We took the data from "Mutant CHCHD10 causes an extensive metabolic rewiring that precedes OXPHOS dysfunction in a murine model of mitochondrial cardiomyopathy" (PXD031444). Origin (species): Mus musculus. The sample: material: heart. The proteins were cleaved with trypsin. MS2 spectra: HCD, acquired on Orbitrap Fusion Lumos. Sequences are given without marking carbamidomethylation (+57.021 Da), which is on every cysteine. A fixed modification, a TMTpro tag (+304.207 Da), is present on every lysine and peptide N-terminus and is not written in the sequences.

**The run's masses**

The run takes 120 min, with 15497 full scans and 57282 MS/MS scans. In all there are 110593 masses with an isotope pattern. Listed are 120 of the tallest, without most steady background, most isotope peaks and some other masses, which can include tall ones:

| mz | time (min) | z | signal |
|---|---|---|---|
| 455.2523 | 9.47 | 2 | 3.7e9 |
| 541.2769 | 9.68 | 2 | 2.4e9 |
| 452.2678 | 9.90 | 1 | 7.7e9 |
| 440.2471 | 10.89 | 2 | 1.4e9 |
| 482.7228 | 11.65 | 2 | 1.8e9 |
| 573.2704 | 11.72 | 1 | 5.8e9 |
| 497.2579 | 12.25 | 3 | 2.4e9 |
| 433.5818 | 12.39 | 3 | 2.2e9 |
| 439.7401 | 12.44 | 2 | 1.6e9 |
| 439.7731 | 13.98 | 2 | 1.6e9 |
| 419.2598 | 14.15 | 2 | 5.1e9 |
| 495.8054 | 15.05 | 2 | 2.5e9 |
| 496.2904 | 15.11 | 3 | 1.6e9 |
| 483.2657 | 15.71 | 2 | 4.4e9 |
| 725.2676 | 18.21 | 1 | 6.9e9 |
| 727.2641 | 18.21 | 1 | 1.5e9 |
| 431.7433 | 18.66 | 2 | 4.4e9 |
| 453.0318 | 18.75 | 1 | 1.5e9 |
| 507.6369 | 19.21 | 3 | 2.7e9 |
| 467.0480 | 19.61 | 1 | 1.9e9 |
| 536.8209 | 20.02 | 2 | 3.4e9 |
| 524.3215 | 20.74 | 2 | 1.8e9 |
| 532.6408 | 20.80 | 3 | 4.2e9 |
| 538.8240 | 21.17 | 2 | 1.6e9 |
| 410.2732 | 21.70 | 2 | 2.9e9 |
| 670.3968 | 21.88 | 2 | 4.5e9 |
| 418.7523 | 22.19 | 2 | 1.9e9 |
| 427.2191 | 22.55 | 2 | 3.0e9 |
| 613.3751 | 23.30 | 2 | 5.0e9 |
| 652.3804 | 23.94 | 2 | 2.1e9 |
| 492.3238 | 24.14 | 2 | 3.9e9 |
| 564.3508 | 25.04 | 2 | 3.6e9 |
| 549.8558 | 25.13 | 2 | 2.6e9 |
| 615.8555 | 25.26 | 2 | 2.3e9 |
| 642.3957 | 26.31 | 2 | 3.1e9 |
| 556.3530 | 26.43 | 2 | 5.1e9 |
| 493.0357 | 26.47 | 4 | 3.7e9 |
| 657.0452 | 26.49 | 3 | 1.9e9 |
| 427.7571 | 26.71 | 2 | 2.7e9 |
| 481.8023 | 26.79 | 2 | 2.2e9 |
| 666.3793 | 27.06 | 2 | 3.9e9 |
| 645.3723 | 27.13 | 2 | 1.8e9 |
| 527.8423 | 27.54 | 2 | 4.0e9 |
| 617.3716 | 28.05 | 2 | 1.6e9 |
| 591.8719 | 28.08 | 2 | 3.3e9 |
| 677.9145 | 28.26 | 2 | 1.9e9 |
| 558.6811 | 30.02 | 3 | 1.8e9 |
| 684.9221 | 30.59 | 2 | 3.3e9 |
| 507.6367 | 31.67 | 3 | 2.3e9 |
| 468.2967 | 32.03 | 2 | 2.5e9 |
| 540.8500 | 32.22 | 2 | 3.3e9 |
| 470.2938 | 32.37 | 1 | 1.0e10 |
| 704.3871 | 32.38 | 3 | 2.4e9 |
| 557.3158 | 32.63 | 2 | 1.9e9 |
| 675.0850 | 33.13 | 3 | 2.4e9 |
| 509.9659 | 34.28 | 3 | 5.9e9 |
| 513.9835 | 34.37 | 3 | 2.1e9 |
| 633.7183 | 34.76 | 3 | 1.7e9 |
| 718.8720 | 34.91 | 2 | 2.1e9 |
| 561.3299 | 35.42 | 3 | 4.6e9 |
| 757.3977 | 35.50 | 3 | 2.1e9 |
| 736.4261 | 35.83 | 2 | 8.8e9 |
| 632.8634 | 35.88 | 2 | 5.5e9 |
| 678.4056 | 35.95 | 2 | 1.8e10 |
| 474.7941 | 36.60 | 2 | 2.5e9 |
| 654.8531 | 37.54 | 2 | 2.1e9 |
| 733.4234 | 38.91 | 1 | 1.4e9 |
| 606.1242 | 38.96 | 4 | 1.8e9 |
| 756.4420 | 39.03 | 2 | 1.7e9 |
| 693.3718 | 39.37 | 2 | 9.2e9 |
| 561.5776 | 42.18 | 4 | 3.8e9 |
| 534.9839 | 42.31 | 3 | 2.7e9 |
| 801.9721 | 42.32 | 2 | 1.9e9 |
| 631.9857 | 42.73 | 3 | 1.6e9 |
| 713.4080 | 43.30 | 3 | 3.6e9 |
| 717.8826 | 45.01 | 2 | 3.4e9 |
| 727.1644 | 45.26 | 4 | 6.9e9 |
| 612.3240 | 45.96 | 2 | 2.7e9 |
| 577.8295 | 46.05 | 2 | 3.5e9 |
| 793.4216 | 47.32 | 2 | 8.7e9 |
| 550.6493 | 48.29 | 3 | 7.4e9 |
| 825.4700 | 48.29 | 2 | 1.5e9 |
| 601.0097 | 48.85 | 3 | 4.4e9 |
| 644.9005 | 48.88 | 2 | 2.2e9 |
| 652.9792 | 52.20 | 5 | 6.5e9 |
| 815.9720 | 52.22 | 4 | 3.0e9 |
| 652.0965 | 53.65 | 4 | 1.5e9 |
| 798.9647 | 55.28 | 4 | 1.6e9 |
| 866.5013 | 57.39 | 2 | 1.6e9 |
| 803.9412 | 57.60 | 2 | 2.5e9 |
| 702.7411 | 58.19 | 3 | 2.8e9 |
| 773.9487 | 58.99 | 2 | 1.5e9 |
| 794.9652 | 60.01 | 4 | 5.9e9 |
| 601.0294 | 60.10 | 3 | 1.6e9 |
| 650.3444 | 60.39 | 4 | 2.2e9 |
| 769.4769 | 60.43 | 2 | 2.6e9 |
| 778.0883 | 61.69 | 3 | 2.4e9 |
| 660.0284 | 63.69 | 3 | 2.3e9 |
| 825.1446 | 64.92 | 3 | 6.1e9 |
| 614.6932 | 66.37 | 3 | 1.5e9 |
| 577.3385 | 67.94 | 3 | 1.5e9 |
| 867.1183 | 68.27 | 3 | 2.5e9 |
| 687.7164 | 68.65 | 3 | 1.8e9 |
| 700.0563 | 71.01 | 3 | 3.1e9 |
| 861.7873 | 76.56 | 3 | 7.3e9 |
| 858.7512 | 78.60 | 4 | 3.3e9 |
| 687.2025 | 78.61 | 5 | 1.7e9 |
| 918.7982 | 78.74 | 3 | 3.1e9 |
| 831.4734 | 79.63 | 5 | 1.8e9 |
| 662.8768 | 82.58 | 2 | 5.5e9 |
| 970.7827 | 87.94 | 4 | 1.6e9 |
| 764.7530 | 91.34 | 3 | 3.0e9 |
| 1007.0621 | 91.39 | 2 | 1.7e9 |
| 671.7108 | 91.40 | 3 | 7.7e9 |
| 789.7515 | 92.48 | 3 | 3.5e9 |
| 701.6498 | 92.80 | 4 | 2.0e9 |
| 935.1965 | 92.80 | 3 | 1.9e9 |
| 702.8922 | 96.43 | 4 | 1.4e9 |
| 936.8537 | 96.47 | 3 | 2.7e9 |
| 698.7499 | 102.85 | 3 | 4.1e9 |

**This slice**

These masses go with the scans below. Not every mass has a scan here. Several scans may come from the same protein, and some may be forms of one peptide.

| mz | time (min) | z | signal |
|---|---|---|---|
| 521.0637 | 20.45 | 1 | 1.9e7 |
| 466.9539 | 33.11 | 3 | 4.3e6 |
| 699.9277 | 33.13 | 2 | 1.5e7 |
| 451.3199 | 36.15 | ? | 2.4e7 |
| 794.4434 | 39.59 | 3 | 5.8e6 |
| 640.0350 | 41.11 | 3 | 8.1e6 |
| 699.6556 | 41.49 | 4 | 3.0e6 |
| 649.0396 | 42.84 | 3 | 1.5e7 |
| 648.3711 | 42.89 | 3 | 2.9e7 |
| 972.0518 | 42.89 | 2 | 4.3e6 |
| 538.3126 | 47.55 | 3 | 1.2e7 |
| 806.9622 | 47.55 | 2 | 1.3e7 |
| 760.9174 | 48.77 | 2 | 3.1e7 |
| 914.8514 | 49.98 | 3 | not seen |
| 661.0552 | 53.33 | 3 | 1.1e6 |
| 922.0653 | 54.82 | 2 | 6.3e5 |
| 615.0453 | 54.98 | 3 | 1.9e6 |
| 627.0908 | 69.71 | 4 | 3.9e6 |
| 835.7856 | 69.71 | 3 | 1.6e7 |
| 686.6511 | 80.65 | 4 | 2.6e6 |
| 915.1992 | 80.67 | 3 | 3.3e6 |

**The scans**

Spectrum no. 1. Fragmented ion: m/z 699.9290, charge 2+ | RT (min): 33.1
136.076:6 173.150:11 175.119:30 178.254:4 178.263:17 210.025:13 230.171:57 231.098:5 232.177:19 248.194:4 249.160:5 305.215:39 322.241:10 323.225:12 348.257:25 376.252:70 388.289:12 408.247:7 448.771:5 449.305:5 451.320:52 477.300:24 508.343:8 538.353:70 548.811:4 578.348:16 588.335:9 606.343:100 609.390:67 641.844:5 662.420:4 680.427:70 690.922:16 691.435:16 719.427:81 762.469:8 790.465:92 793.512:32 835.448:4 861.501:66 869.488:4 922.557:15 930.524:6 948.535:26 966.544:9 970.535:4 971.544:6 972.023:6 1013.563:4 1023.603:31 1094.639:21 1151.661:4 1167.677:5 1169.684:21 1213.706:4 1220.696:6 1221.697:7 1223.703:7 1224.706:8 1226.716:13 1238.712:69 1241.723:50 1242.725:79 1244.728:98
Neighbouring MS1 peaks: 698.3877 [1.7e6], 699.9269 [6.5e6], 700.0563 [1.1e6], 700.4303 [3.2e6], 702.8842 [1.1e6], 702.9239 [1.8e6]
Assigned peaks:
606.34,b3
790.47,b5
719.43,b4
680.43,y4
376.25,b1
538.35,y2
609.39,y3
861.50,b6
451.32,y1
305.22,cleaved tag
793.51,y5
1023.60,y7
948.54,b7
348.26,a1
477.30,b2
691.44,a4
690.92,p-H2O^2
578.35,a3
922.56,y6
588.34,b3-H2O
762.47,a5
930.52,b7-H2O
231.10,int TE
449.31,a2
662.42,y4-H2O
Sequences that fit:
1) ATEIAASK [99%]
Protein: Nascent polypeptide-associated complex subunit alpha, muscle-specific form (Naca, P70670)

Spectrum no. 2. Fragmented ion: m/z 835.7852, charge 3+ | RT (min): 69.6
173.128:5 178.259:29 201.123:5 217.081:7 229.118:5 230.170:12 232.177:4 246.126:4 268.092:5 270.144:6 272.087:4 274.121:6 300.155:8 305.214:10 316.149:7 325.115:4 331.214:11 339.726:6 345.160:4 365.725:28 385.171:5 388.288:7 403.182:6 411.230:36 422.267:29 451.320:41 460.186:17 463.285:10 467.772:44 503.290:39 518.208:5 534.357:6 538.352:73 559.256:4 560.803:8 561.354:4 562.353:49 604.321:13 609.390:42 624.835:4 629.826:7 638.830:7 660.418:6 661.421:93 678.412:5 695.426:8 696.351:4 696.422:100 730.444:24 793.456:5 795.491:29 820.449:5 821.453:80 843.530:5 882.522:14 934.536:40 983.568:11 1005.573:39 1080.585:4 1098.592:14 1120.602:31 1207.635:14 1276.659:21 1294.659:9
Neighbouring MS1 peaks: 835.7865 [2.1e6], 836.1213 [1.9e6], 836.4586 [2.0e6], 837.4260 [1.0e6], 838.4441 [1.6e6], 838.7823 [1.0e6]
Assigned peaks:
696.42,y4
661.42,b4
821.45,b5
538.35,y2
562.35,b3
609.39,y3
451.32,y1
934.54,b6
1005.57,b7
1120.60,b8
795.49,y5
1276.66,b10-H2O
460.19,int CLAD
1207.64,b9
882.52,y6
1098.59,y8
983.57,y7
463.29,b2
305.21,cleaved tag
1294.66,b10
300.16,int LAD
316.15,int SLD
217.08,int DT
274.12,int CL
534.36,a3
403.18,int DSSL
678.41,y4-H2O
793.46,a5
229.12,int LD
173.13,int TV-CO
201.12,int TV
1080.59,y8-H2O
246.13,int CL-CO
345.16,int CLA
Sequences that fit:
1) GTVVCLADSSLDTSVSASK [99%]
Protein: Nascent polypeptide-associated complex subunit alpha, muscle-specific form (Naca, P70670)

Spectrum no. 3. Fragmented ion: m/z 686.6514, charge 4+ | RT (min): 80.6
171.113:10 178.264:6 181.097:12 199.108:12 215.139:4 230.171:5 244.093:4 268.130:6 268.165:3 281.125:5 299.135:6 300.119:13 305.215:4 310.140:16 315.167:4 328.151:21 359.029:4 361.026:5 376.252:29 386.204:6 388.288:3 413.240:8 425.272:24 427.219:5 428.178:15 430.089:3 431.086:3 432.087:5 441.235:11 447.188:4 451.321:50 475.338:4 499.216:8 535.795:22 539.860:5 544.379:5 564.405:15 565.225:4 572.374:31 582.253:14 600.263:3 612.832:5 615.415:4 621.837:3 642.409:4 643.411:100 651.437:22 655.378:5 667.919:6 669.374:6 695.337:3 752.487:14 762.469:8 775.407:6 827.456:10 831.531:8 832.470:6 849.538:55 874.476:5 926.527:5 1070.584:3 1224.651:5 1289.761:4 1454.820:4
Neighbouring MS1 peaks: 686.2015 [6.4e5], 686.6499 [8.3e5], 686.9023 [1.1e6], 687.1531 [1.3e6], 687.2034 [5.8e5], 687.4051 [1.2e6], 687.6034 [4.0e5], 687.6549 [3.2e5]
Assigned peaks:
643.41,b4
849.54,y5
451.32,y1
572.37,b3
376.25,b1
425.27,y5^2
651.44,y3
328.15,int PTE
310.14,int PTE-H2O
428.18,int PSNE
564.41,y2
752.49,y4
199.11,int PT
181.10,int PT-H2O
441.24,int PTEI
171.11,int VA
499.22,int PSNEA
831.53,y5-H2O
299.14,int PSN
281.13,int PSN-H2O
1224.65,b10-H2O
544.38,a3
427.22,int VPTE
615.42,a4
1454.82,b12
305.22,cleaved tag
215.14,int TI
1289.76,y9
244.09,int NE
268.17,int PVA
1070.58,b8
600.26,int PSNEAT
Sequences that fit:
1) APVAPSNEATIVPTEIPTSLK [99%]
Protein: Nascent polypeptide-associated complex subunit alpha, muscle-specific form (Naca, P70670)

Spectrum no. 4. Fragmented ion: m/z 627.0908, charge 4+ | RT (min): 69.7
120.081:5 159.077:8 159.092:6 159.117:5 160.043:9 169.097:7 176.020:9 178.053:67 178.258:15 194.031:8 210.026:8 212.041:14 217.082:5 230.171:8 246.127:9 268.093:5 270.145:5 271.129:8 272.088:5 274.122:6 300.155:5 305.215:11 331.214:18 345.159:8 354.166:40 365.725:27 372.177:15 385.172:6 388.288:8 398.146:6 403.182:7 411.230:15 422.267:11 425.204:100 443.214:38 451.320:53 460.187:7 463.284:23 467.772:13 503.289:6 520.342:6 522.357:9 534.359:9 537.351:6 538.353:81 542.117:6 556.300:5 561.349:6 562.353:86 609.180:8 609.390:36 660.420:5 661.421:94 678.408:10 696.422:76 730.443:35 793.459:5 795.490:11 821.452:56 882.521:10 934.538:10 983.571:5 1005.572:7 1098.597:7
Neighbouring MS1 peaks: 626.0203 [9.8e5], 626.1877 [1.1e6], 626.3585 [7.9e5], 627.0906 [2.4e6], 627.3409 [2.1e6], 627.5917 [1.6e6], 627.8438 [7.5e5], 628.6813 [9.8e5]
The same neutral mass as scan 2, at another charge and at about the same time. The peaks in common include scan 2's y1, y2, y3, y4, y5, y6, y7 and y8.
Assigned peaks:
661.42,b4
562.35,b3
538.35,y2
696.42,y4
821.45,b5
451.32,y1
609.39,y3
463.28,b2
305.22,cleaved tag
795.49,y5
882.52,y6
678.41,y4-H2O
934.54,b6
534.36,a3
246.13,int CL-CO
159.08,int SA
345.16,int CLA
1098.60,y8
1005.57,b7
460.19,int CLAD
403.18,int DSSL
274.12,int CL
520.34,y2-H2O
300.16,int LAD
793.46,a5
983.57,y7
217.08,int DT
Sequences that fit:
1) GTVVCLADSSLDTSVSASK [99%]
Protein: Nascent polypeptide-associated complex subunit alpha, muscle-specific form (Naca, P70670)

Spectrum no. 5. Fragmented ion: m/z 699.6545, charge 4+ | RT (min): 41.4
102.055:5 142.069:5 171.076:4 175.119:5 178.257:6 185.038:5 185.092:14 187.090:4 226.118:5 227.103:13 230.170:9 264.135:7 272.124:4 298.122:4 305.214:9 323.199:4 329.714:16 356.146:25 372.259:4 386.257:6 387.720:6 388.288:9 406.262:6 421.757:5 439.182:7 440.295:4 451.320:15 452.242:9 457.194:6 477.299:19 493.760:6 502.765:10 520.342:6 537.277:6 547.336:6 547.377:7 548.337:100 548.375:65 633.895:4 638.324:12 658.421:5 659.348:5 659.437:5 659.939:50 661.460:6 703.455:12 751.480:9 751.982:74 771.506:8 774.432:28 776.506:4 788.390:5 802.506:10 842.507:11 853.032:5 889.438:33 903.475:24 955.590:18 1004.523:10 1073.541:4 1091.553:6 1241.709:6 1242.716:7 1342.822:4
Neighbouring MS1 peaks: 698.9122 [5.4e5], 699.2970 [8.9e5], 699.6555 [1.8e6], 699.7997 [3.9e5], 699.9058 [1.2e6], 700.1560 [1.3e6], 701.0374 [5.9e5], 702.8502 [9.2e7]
Assigned peaks:
548.34,b3
751.98,y8^2
548.38,y2
659.94,y6^2
774.43,b5
356.15,int PEE
903.48,b6
477.30,b2
955.59,int PSPQKI
451.32,y1
185.09,int PS
227.10,int PE
703.46,y7^2
842.51,int PSPQK
1004.52,b7
802.51,y9^2
305.21,cleaved tag
771.51,int PQKI
520.34,a3
1091.55,b8
661.46,y3
457.19,int PEET
406.26,b1
226.12,int PQ
853.03,y10^2
658.42,int PQK
102.06,E immonium
1073.54,b8-H2O
440.30,y6^3
Sequences that fit:
1) TAAPEETSTTPSPQKIPK [99%]
Protein: Nascent polypeptide-associated complex subunit alpha, muscle-specific form (Naca, P70670)

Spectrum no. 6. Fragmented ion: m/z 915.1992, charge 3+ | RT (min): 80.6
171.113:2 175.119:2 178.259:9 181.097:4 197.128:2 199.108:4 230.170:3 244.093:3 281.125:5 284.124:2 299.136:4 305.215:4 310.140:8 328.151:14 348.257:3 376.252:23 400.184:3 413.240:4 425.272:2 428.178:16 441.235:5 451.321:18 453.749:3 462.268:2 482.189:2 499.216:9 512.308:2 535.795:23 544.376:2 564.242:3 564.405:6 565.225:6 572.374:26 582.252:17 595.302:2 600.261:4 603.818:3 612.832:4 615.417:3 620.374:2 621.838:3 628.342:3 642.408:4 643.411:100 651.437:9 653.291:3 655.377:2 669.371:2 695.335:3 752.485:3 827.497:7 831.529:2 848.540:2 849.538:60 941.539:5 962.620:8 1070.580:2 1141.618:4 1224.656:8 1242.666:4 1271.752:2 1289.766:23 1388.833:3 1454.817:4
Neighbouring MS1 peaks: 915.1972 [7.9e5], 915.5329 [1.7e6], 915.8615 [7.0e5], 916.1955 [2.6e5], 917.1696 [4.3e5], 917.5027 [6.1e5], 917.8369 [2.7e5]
Same neutral mass as scan 3, at another charge and at about the same time. The peaks in common include scan 3's b12, y1, y2, y3, y4, y5, y5^2 and y9.
Assigned peaks:
643.41,b4
849.54,y5
572.37,b3
1289.77,y9
376.25,b1
451.32,y1
428.18,int PSNE
328.15,int PTE
651.44,y3
499.22,int PSNEA
962.62,y6
1224.66,b10-H2O
310.14,int PTE-H2O
827.50,b6
564.41,y2
281.13,int PSN-H2O
441.24,int PTEI
941.54,b7
299.14,int PSN
199.11,int PT
181.10,int PT-H2O
1242.67,b10
1454.82,b12
1141.62,b9
600.26,int PSNEAT
305.22,cleaved tag
615.42,a4
752.49,y4
1388.83,y10
348.26,a1
244.09,int NE
831.53,y5-H2O
425.27,y5^2
197.13,int PV
1271.75,y9-H2O
1070.58,b8
171.11,int VA
544.38,a3
Sequences that fit:
1) APVAPSNEATIVPTEIPTSLK [99%]
Protein: Nascent polypeptide-associated complex subunit alpha, muscle-specific form (Naca, P70670)

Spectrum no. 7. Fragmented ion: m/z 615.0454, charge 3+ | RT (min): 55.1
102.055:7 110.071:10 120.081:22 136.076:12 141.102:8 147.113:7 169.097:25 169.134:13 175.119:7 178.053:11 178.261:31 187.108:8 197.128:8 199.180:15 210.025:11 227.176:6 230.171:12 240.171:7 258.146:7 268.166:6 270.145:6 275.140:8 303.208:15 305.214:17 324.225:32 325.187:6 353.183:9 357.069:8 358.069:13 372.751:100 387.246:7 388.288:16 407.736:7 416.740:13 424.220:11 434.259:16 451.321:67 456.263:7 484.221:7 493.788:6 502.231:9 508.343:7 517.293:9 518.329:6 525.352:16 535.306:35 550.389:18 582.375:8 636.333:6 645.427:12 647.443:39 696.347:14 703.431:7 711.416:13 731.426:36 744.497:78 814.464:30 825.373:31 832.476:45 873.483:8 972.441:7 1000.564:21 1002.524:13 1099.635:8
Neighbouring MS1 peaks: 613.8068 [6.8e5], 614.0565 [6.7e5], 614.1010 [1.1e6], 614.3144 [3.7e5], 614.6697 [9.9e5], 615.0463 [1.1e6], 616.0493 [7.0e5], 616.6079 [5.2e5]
Assigned peaks:
372.75,y4^2
744.50,y4
451.32,y1
832.48,b5
647.44,y3
731.43,b4
535.31,b2
324.23,y3^2
814.46,b5-H2O
169.10,int PA
1000.56,b7
550.39,y2
305.21,cleaved tag
434.26,b1
169.13,int PV-CO
517.29,b2-H2O
1099.64,b8
197.13,int PV
141.10,int PA-CO
703.43,a4
102.06,E immonium
268.17,int PAV
270.15,int TPA
Sequences that fit:
1) ETPVTPAVPPVK [99%]
Protein: Nascent polypeptide-associated complex subunit alpha, muscle-specific form (Naca, P70670)

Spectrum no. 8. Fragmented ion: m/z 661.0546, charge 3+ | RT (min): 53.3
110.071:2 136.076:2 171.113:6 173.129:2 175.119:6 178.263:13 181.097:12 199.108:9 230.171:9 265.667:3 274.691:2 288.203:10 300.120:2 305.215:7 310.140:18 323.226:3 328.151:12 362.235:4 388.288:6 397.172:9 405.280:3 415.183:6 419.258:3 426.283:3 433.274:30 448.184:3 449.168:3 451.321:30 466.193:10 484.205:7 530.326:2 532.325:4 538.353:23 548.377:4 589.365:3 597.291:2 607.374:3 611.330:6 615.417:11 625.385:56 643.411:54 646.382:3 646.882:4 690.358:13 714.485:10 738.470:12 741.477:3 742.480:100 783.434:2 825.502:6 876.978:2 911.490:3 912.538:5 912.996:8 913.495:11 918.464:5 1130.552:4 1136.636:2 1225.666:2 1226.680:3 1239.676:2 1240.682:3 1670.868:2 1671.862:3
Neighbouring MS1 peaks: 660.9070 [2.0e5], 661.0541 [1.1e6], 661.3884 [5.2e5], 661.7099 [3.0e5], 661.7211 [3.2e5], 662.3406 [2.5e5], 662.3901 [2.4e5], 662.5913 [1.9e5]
Assigned peaks:
742.48,b5
625.39,y3
643.41,b4
433.27,b2
451.32,y1
538.35,y2
310.14,int PTE-H2O
738.47,y4
181.10,int PT-H2O
328.15,int PTE
615.42,a4
714.49,a5
199.11,int PT
305.22,cleaved tag
825.50,y5
171.11,int PT-CO
415.18,int PTES
912.54,y6
362.24,b1
1226.68,b10-H2O+i
607.37,y3-H2O
1240.68,y9+i
405.28,a2
1225.67,b10-H2O
1239.68,y9
530.33,b3
Sequences that fit:
1) GAPIVPTESSISSK [99%]
Protein: Nascent polypeptide-associated complex subunit alpha, muscle-specific form (Naca, P70670)

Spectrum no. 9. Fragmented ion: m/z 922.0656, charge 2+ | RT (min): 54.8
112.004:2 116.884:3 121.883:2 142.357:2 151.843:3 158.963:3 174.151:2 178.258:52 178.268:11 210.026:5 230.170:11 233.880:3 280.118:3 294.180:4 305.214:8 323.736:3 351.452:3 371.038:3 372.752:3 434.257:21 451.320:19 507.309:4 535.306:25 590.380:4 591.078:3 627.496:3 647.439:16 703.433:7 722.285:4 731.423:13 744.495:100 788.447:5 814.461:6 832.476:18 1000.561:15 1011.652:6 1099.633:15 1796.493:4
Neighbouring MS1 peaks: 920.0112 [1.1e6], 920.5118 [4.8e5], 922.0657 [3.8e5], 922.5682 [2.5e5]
Same neutral mass as scan 7, at another charge and at about the same time. The peaks in common include scan 7's b2, b4, b5, b7, b8, y1, y3 and y4.
Assigned peaks:
744.50,y4
535.31,b2
434.26,b1
451.32,y1
832.48,b5
647.44,y3
1000.56,b7
1099.63,b8
731.42,b4
305.21,cleaved tag
703.43,a4
814.46,b5-H2O
1011.65,y7
507.31,a2
294.18,int VPP
Sequences that fit:
1) ETPVTPAVPPVK [99%]
Protein: Nascent polypeptide-associated complex subunit alpha, muscle-specific form (Naca, P70670)

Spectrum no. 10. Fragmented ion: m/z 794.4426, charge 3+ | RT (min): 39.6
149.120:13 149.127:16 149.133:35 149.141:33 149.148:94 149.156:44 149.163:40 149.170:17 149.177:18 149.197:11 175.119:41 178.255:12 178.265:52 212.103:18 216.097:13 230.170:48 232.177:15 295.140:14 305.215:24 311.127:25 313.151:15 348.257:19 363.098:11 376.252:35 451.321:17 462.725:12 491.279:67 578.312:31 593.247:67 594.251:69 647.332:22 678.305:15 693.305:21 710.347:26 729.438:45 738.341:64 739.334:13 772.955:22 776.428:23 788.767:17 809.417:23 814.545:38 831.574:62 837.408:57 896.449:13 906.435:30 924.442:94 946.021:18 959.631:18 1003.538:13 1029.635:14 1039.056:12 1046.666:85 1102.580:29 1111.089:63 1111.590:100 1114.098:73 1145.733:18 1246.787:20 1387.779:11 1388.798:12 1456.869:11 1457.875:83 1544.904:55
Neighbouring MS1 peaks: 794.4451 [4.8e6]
Assigned peaks: no ion series assigned
Sequences that fit: none found

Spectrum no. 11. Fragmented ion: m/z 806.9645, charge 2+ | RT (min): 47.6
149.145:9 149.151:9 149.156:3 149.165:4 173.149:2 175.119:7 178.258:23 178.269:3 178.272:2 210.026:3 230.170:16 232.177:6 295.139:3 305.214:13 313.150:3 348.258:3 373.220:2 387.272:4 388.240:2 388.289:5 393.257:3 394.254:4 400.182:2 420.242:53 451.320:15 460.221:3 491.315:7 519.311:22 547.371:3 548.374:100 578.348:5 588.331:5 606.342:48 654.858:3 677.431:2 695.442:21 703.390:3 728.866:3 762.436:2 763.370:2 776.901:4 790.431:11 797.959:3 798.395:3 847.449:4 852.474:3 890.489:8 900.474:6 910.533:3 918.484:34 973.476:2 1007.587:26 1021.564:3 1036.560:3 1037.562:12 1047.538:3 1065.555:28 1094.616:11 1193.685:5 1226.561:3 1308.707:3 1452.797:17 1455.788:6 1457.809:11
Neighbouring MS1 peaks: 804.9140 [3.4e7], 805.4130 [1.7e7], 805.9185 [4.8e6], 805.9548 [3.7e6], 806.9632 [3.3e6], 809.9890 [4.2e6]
Assigned peaks:
548.37,y2
420.24,b1
606.34,b3
918.48,b6
1065.56,b7
1007.59,y6
519.31,b2
695.44,y3
451.32,y1
305.21,cleaved tag
1037.56,a7
1094.62,y7
790.43,b5
890.49,a6
491.32,a2
900.47,b6-H2O
578.35,a3
588.33,b3-H2O
1193.69,y8
797.96,p-H2O^2
460.22,int PSQF
295.14,int PSQ-H2O
313.15,int PSQ
910.53,y5
703.39,b4
1047.54,b7-H2O
400.18,int SPSQ
677.43,y3-H2O
762.44,a5
Sequences that fit:
1) DVSPSQFPK [99%]
Protein: Nascent polypeptide-associated complex subunit alpha, muscle-specific form (Naca, P70670)

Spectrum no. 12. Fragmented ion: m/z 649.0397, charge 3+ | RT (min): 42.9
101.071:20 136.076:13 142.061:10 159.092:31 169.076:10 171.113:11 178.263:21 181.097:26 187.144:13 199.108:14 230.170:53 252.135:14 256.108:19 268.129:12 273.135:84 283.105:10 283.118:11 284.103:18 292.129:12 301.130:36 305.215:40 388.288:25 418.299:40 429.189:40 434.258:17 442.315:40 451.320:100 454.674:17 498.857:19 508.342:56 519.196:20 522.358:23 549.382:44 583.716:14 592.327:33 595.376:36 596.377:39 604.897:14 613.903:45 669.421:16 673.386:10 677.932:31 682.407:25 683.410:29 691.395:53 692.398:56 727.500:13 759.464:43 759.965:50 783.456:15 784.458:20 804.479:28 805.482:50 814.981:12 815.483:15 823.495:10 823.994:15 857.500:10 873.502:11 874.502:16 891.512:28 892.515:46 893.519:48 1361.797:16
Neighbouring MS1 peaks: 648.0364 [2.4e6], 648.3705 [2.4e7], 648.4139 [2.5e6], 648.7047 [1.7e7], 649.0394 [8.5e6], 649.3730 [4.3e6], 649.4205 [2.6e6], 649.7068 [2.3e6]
Assigned peaks:
451.32,y1
508.34,y2
692.40,b4+i
691.40,b4
805.48,b5+i
893.52,b6+2i
892.52,b6+i
305.22,cleaved tag
596.38,y3+i
595.38,y3
592.33,b3
683.41,y4+i
891.51,b6
804.48,b5
682.41,y4
784.46,y5+i
434.26,b1
874.50,b6-H2O+i
783.46,y5
873.50,b6-H2O
673.39,b4-H2O
Sequences that fit:
1) EASVLSPTATSSGK selected as M+2 [99%]
Protein: Nascent polypeptide-associated complex subunit alpha, muscle-specific form (Naca, P70670)

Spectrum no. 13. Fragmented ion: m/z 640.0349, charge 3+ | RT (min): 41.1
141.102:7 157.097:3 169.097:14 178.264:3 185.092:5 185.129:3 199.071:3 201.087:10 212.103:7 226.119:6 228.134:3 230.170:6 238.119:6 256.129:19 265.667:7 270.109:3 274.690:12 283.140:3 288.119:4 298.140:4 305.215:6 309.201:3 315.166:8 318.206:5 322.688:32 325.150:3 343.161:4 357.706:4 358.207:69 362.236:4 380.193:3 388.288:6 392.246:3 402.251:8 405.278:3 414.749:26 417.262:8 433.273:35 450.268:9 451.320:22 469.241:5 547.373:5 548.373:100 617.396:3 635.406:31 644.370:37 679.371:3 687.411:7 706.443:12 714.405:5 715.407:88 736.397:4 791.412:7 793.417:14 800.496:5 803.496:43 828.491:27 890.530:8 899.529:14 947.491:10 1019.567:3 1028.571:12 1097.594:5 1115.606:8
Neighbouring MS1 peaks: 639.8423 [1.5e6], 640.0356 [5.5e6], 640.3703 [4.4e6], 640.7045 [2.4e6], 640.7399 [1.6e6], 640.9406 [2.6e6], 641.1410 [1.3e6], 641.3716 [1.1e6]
Assigned peaks:
548.37,y2
715.41,b5
803.50,y5
644.37,b4
433.27,b2
635.41,y3
828.49,b6
451.32,y1
256.13,int SPA
169.10,int AP
899.53,b7
1028.57,b8
706.44,y4
274.69,y2^2
201.09,int AE
890.53,y6
1115.61,b9
402.25,y5^2
212.10,int PN
687.41,a5
141.10,int AP-CO
305.22,cleaved tag
238.12,int SPA-H2O
1097.59,b9-H2O
800.50,a6
318.21,y3^2
185.09,int SP
343.16,int SPAS
288.12,int AES
362.24,b1
617.40,y3-H2O
157.10,int SP-CO
185.13,int AL
1019.57,y7
283.14,int APN
405.28,a2
309.20,y3-H2O^2
270.11,int AES-H2O
Sequences that fit:
1) GAPNALAESPASPK [99%]
Protein: Nascent polypeptide-associated complex subunit alpha, muscle-specific form (Naca, P70670)

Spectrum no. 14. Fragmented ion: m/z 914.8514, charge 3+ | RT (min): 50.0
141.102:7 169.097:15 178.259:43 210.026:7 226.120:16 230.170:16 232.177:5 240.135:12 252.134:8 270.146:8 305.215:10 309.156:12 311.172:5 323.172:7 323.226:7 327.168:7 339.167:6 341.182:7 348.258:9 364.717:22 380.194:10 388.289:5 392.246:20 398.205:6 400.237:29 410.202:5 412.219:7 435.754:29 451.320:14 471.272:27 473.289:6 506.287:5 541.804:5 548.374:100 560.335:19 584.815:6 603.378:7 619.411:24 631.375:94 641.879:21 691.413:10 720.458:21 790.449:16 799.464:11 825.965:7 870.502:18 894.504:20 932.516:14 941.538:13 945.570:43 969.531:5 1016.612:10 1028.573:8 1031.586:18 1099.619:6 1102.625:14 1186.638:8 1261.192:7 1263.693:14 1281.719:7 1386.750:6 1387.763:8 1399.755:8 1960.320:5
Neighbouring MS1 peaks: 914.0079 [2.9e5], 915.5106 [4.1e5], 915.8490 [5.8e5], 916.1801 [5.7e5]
Assigned peaks:
548.37,y2
631.38,b4
945.57,y6
619.41,y3
720.46,y4
392.25,b1
560.34,b3
870.50,b7
226.12,int PQ
169.10,int PA
451.32,y1
941.54,b8
309.16,int PQT-H2O
240.14,int PAA
799.46,b6
305.22,cleaved tag
1016.61,y7
1387.76,b13+i
270.15,int PAT
252.13,int PAT-H2O
1028.57,b9
1186.64,b11
1281.72,b12-H2O
341.18,int PATA
141.10,int PA-CO
412.22,int PATAA
603.38,a4
327.17,int PQT
473.29,y6^2
398.21,int APQT
1386.75,b13
311.17,int AAPA
Sequences that fit:
1) SPAAPAAASASLSPATAAPQTAPK [99%]
Protein: Nascent polypeptide-associated complex subunit alpha, muscle-specific form (Naca, P70670)

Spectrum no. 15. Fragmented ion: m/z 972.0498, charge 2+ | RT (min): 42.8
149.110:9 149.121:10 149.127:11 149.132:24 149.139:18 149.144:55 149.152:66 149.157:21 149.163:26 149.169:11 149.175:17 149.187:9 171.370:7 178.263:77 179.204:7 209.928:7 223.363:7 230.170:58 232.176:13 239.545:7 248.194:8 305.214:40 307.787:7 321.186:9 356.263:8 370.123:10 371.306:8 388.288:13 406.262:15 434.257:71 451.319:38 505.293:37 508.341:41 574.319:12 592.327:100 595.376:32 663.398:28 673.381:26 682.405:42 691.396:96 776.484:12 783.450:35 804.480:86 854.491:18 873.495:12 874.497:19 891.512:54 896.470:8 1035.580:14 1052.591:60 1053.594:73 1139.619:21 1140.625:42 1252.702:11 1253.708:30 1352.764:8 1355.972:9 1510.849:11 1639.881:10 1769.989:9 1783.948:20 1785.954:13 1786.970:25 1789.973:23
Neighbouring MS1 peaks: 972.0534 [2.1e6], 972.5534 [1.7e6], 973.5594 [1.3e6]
Assigned peaks:
592.33,b3
691.40,b4
804.48,b5
1053.59,y8+i
434.26,b1
1052.59,y8
891.51,b6
682.41,y4
508.34,y2
305.21,cleaved tag
451.32,y1
505.29,b2
783.45,y5
595.38,y3
663.40,a4
673.38,b4-H2O
1139.62,y9
854.49,y6
406.26,a1
574.32,b3-H2O
776.48,a5
873.50,b6-H2O
1252.70,y10
Sequences that fit:
1) EASVLSPTATSSGK [99%]
Protein: Nascent polypeptide-associated complex subunit alpha, muscle-specific form (Naca, P70670)

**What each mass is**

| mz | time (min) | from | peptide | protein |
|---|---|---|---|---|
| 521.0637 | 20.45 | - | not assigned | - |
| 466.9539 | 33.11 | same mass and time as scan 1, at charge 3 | ATEIAASK | Naca |
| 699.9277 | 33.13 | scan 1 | ATEIAASK | Naca |
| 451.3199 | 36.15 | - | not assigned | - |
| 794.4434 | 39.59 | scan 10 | not assigned | - |
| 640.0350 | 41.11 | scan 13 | GAPNALAESPASPK | Naca |
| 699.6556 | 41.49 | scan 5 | TAAPEETSTTPSPQKIPK | Naca |
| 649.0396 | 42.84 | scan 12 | EASVLSPTATSSGK selected as M+2 | Naca |
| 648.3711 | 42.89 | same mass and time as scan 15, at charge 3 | EASVLSPTATSSGK | Naca |
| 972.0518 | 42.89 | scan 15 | EASVLSPTATSSGK | Naca |
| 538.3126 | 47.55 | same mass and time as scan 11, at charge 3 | DVSPSQFPK | Naca |
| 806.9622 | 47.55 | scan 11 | DVSPSQFPK | Naca |
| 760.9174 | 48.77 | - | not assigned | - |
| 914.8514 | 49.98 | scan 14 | SPAAPAAASASLSPATAAPQTAPK | Naca |
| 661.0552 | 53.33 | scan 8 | GAPIVPTESSISSK | Naca |
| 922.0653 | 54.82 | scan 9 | ETPVTPAVPPVK | Naca |
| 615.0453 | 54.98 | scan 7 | ETPVTPAVPPVK | Naca |
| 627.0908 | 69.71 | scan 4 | GTVVCLADSSLDTSVSASK | Naca |
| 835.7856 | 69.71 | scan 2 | GTVVCLADSSLDTSVSASK | Naca |
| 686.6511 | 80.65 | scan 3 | APVAPSNEATIVPTEIPTSLK | Naca |
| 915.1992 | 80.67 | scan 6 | APVAPSNEATIVPTEIPTSLK | Naca |

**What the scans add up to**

- Scans 1, 2, 3, 4, 5, 6, 7, 8, 9, 11, 12, 13, 14 and 15: 10 peptides of Nascent polypeptide-associated complex subunit alpha, muscle-specific form (Naca, P70670). These scans cover residues 691-709, 768-781, 855-875, 919-935, 1274-1287, 1292-1309, 1544-1555, 1647-1670 and 1739-1752 of its 2187 residues.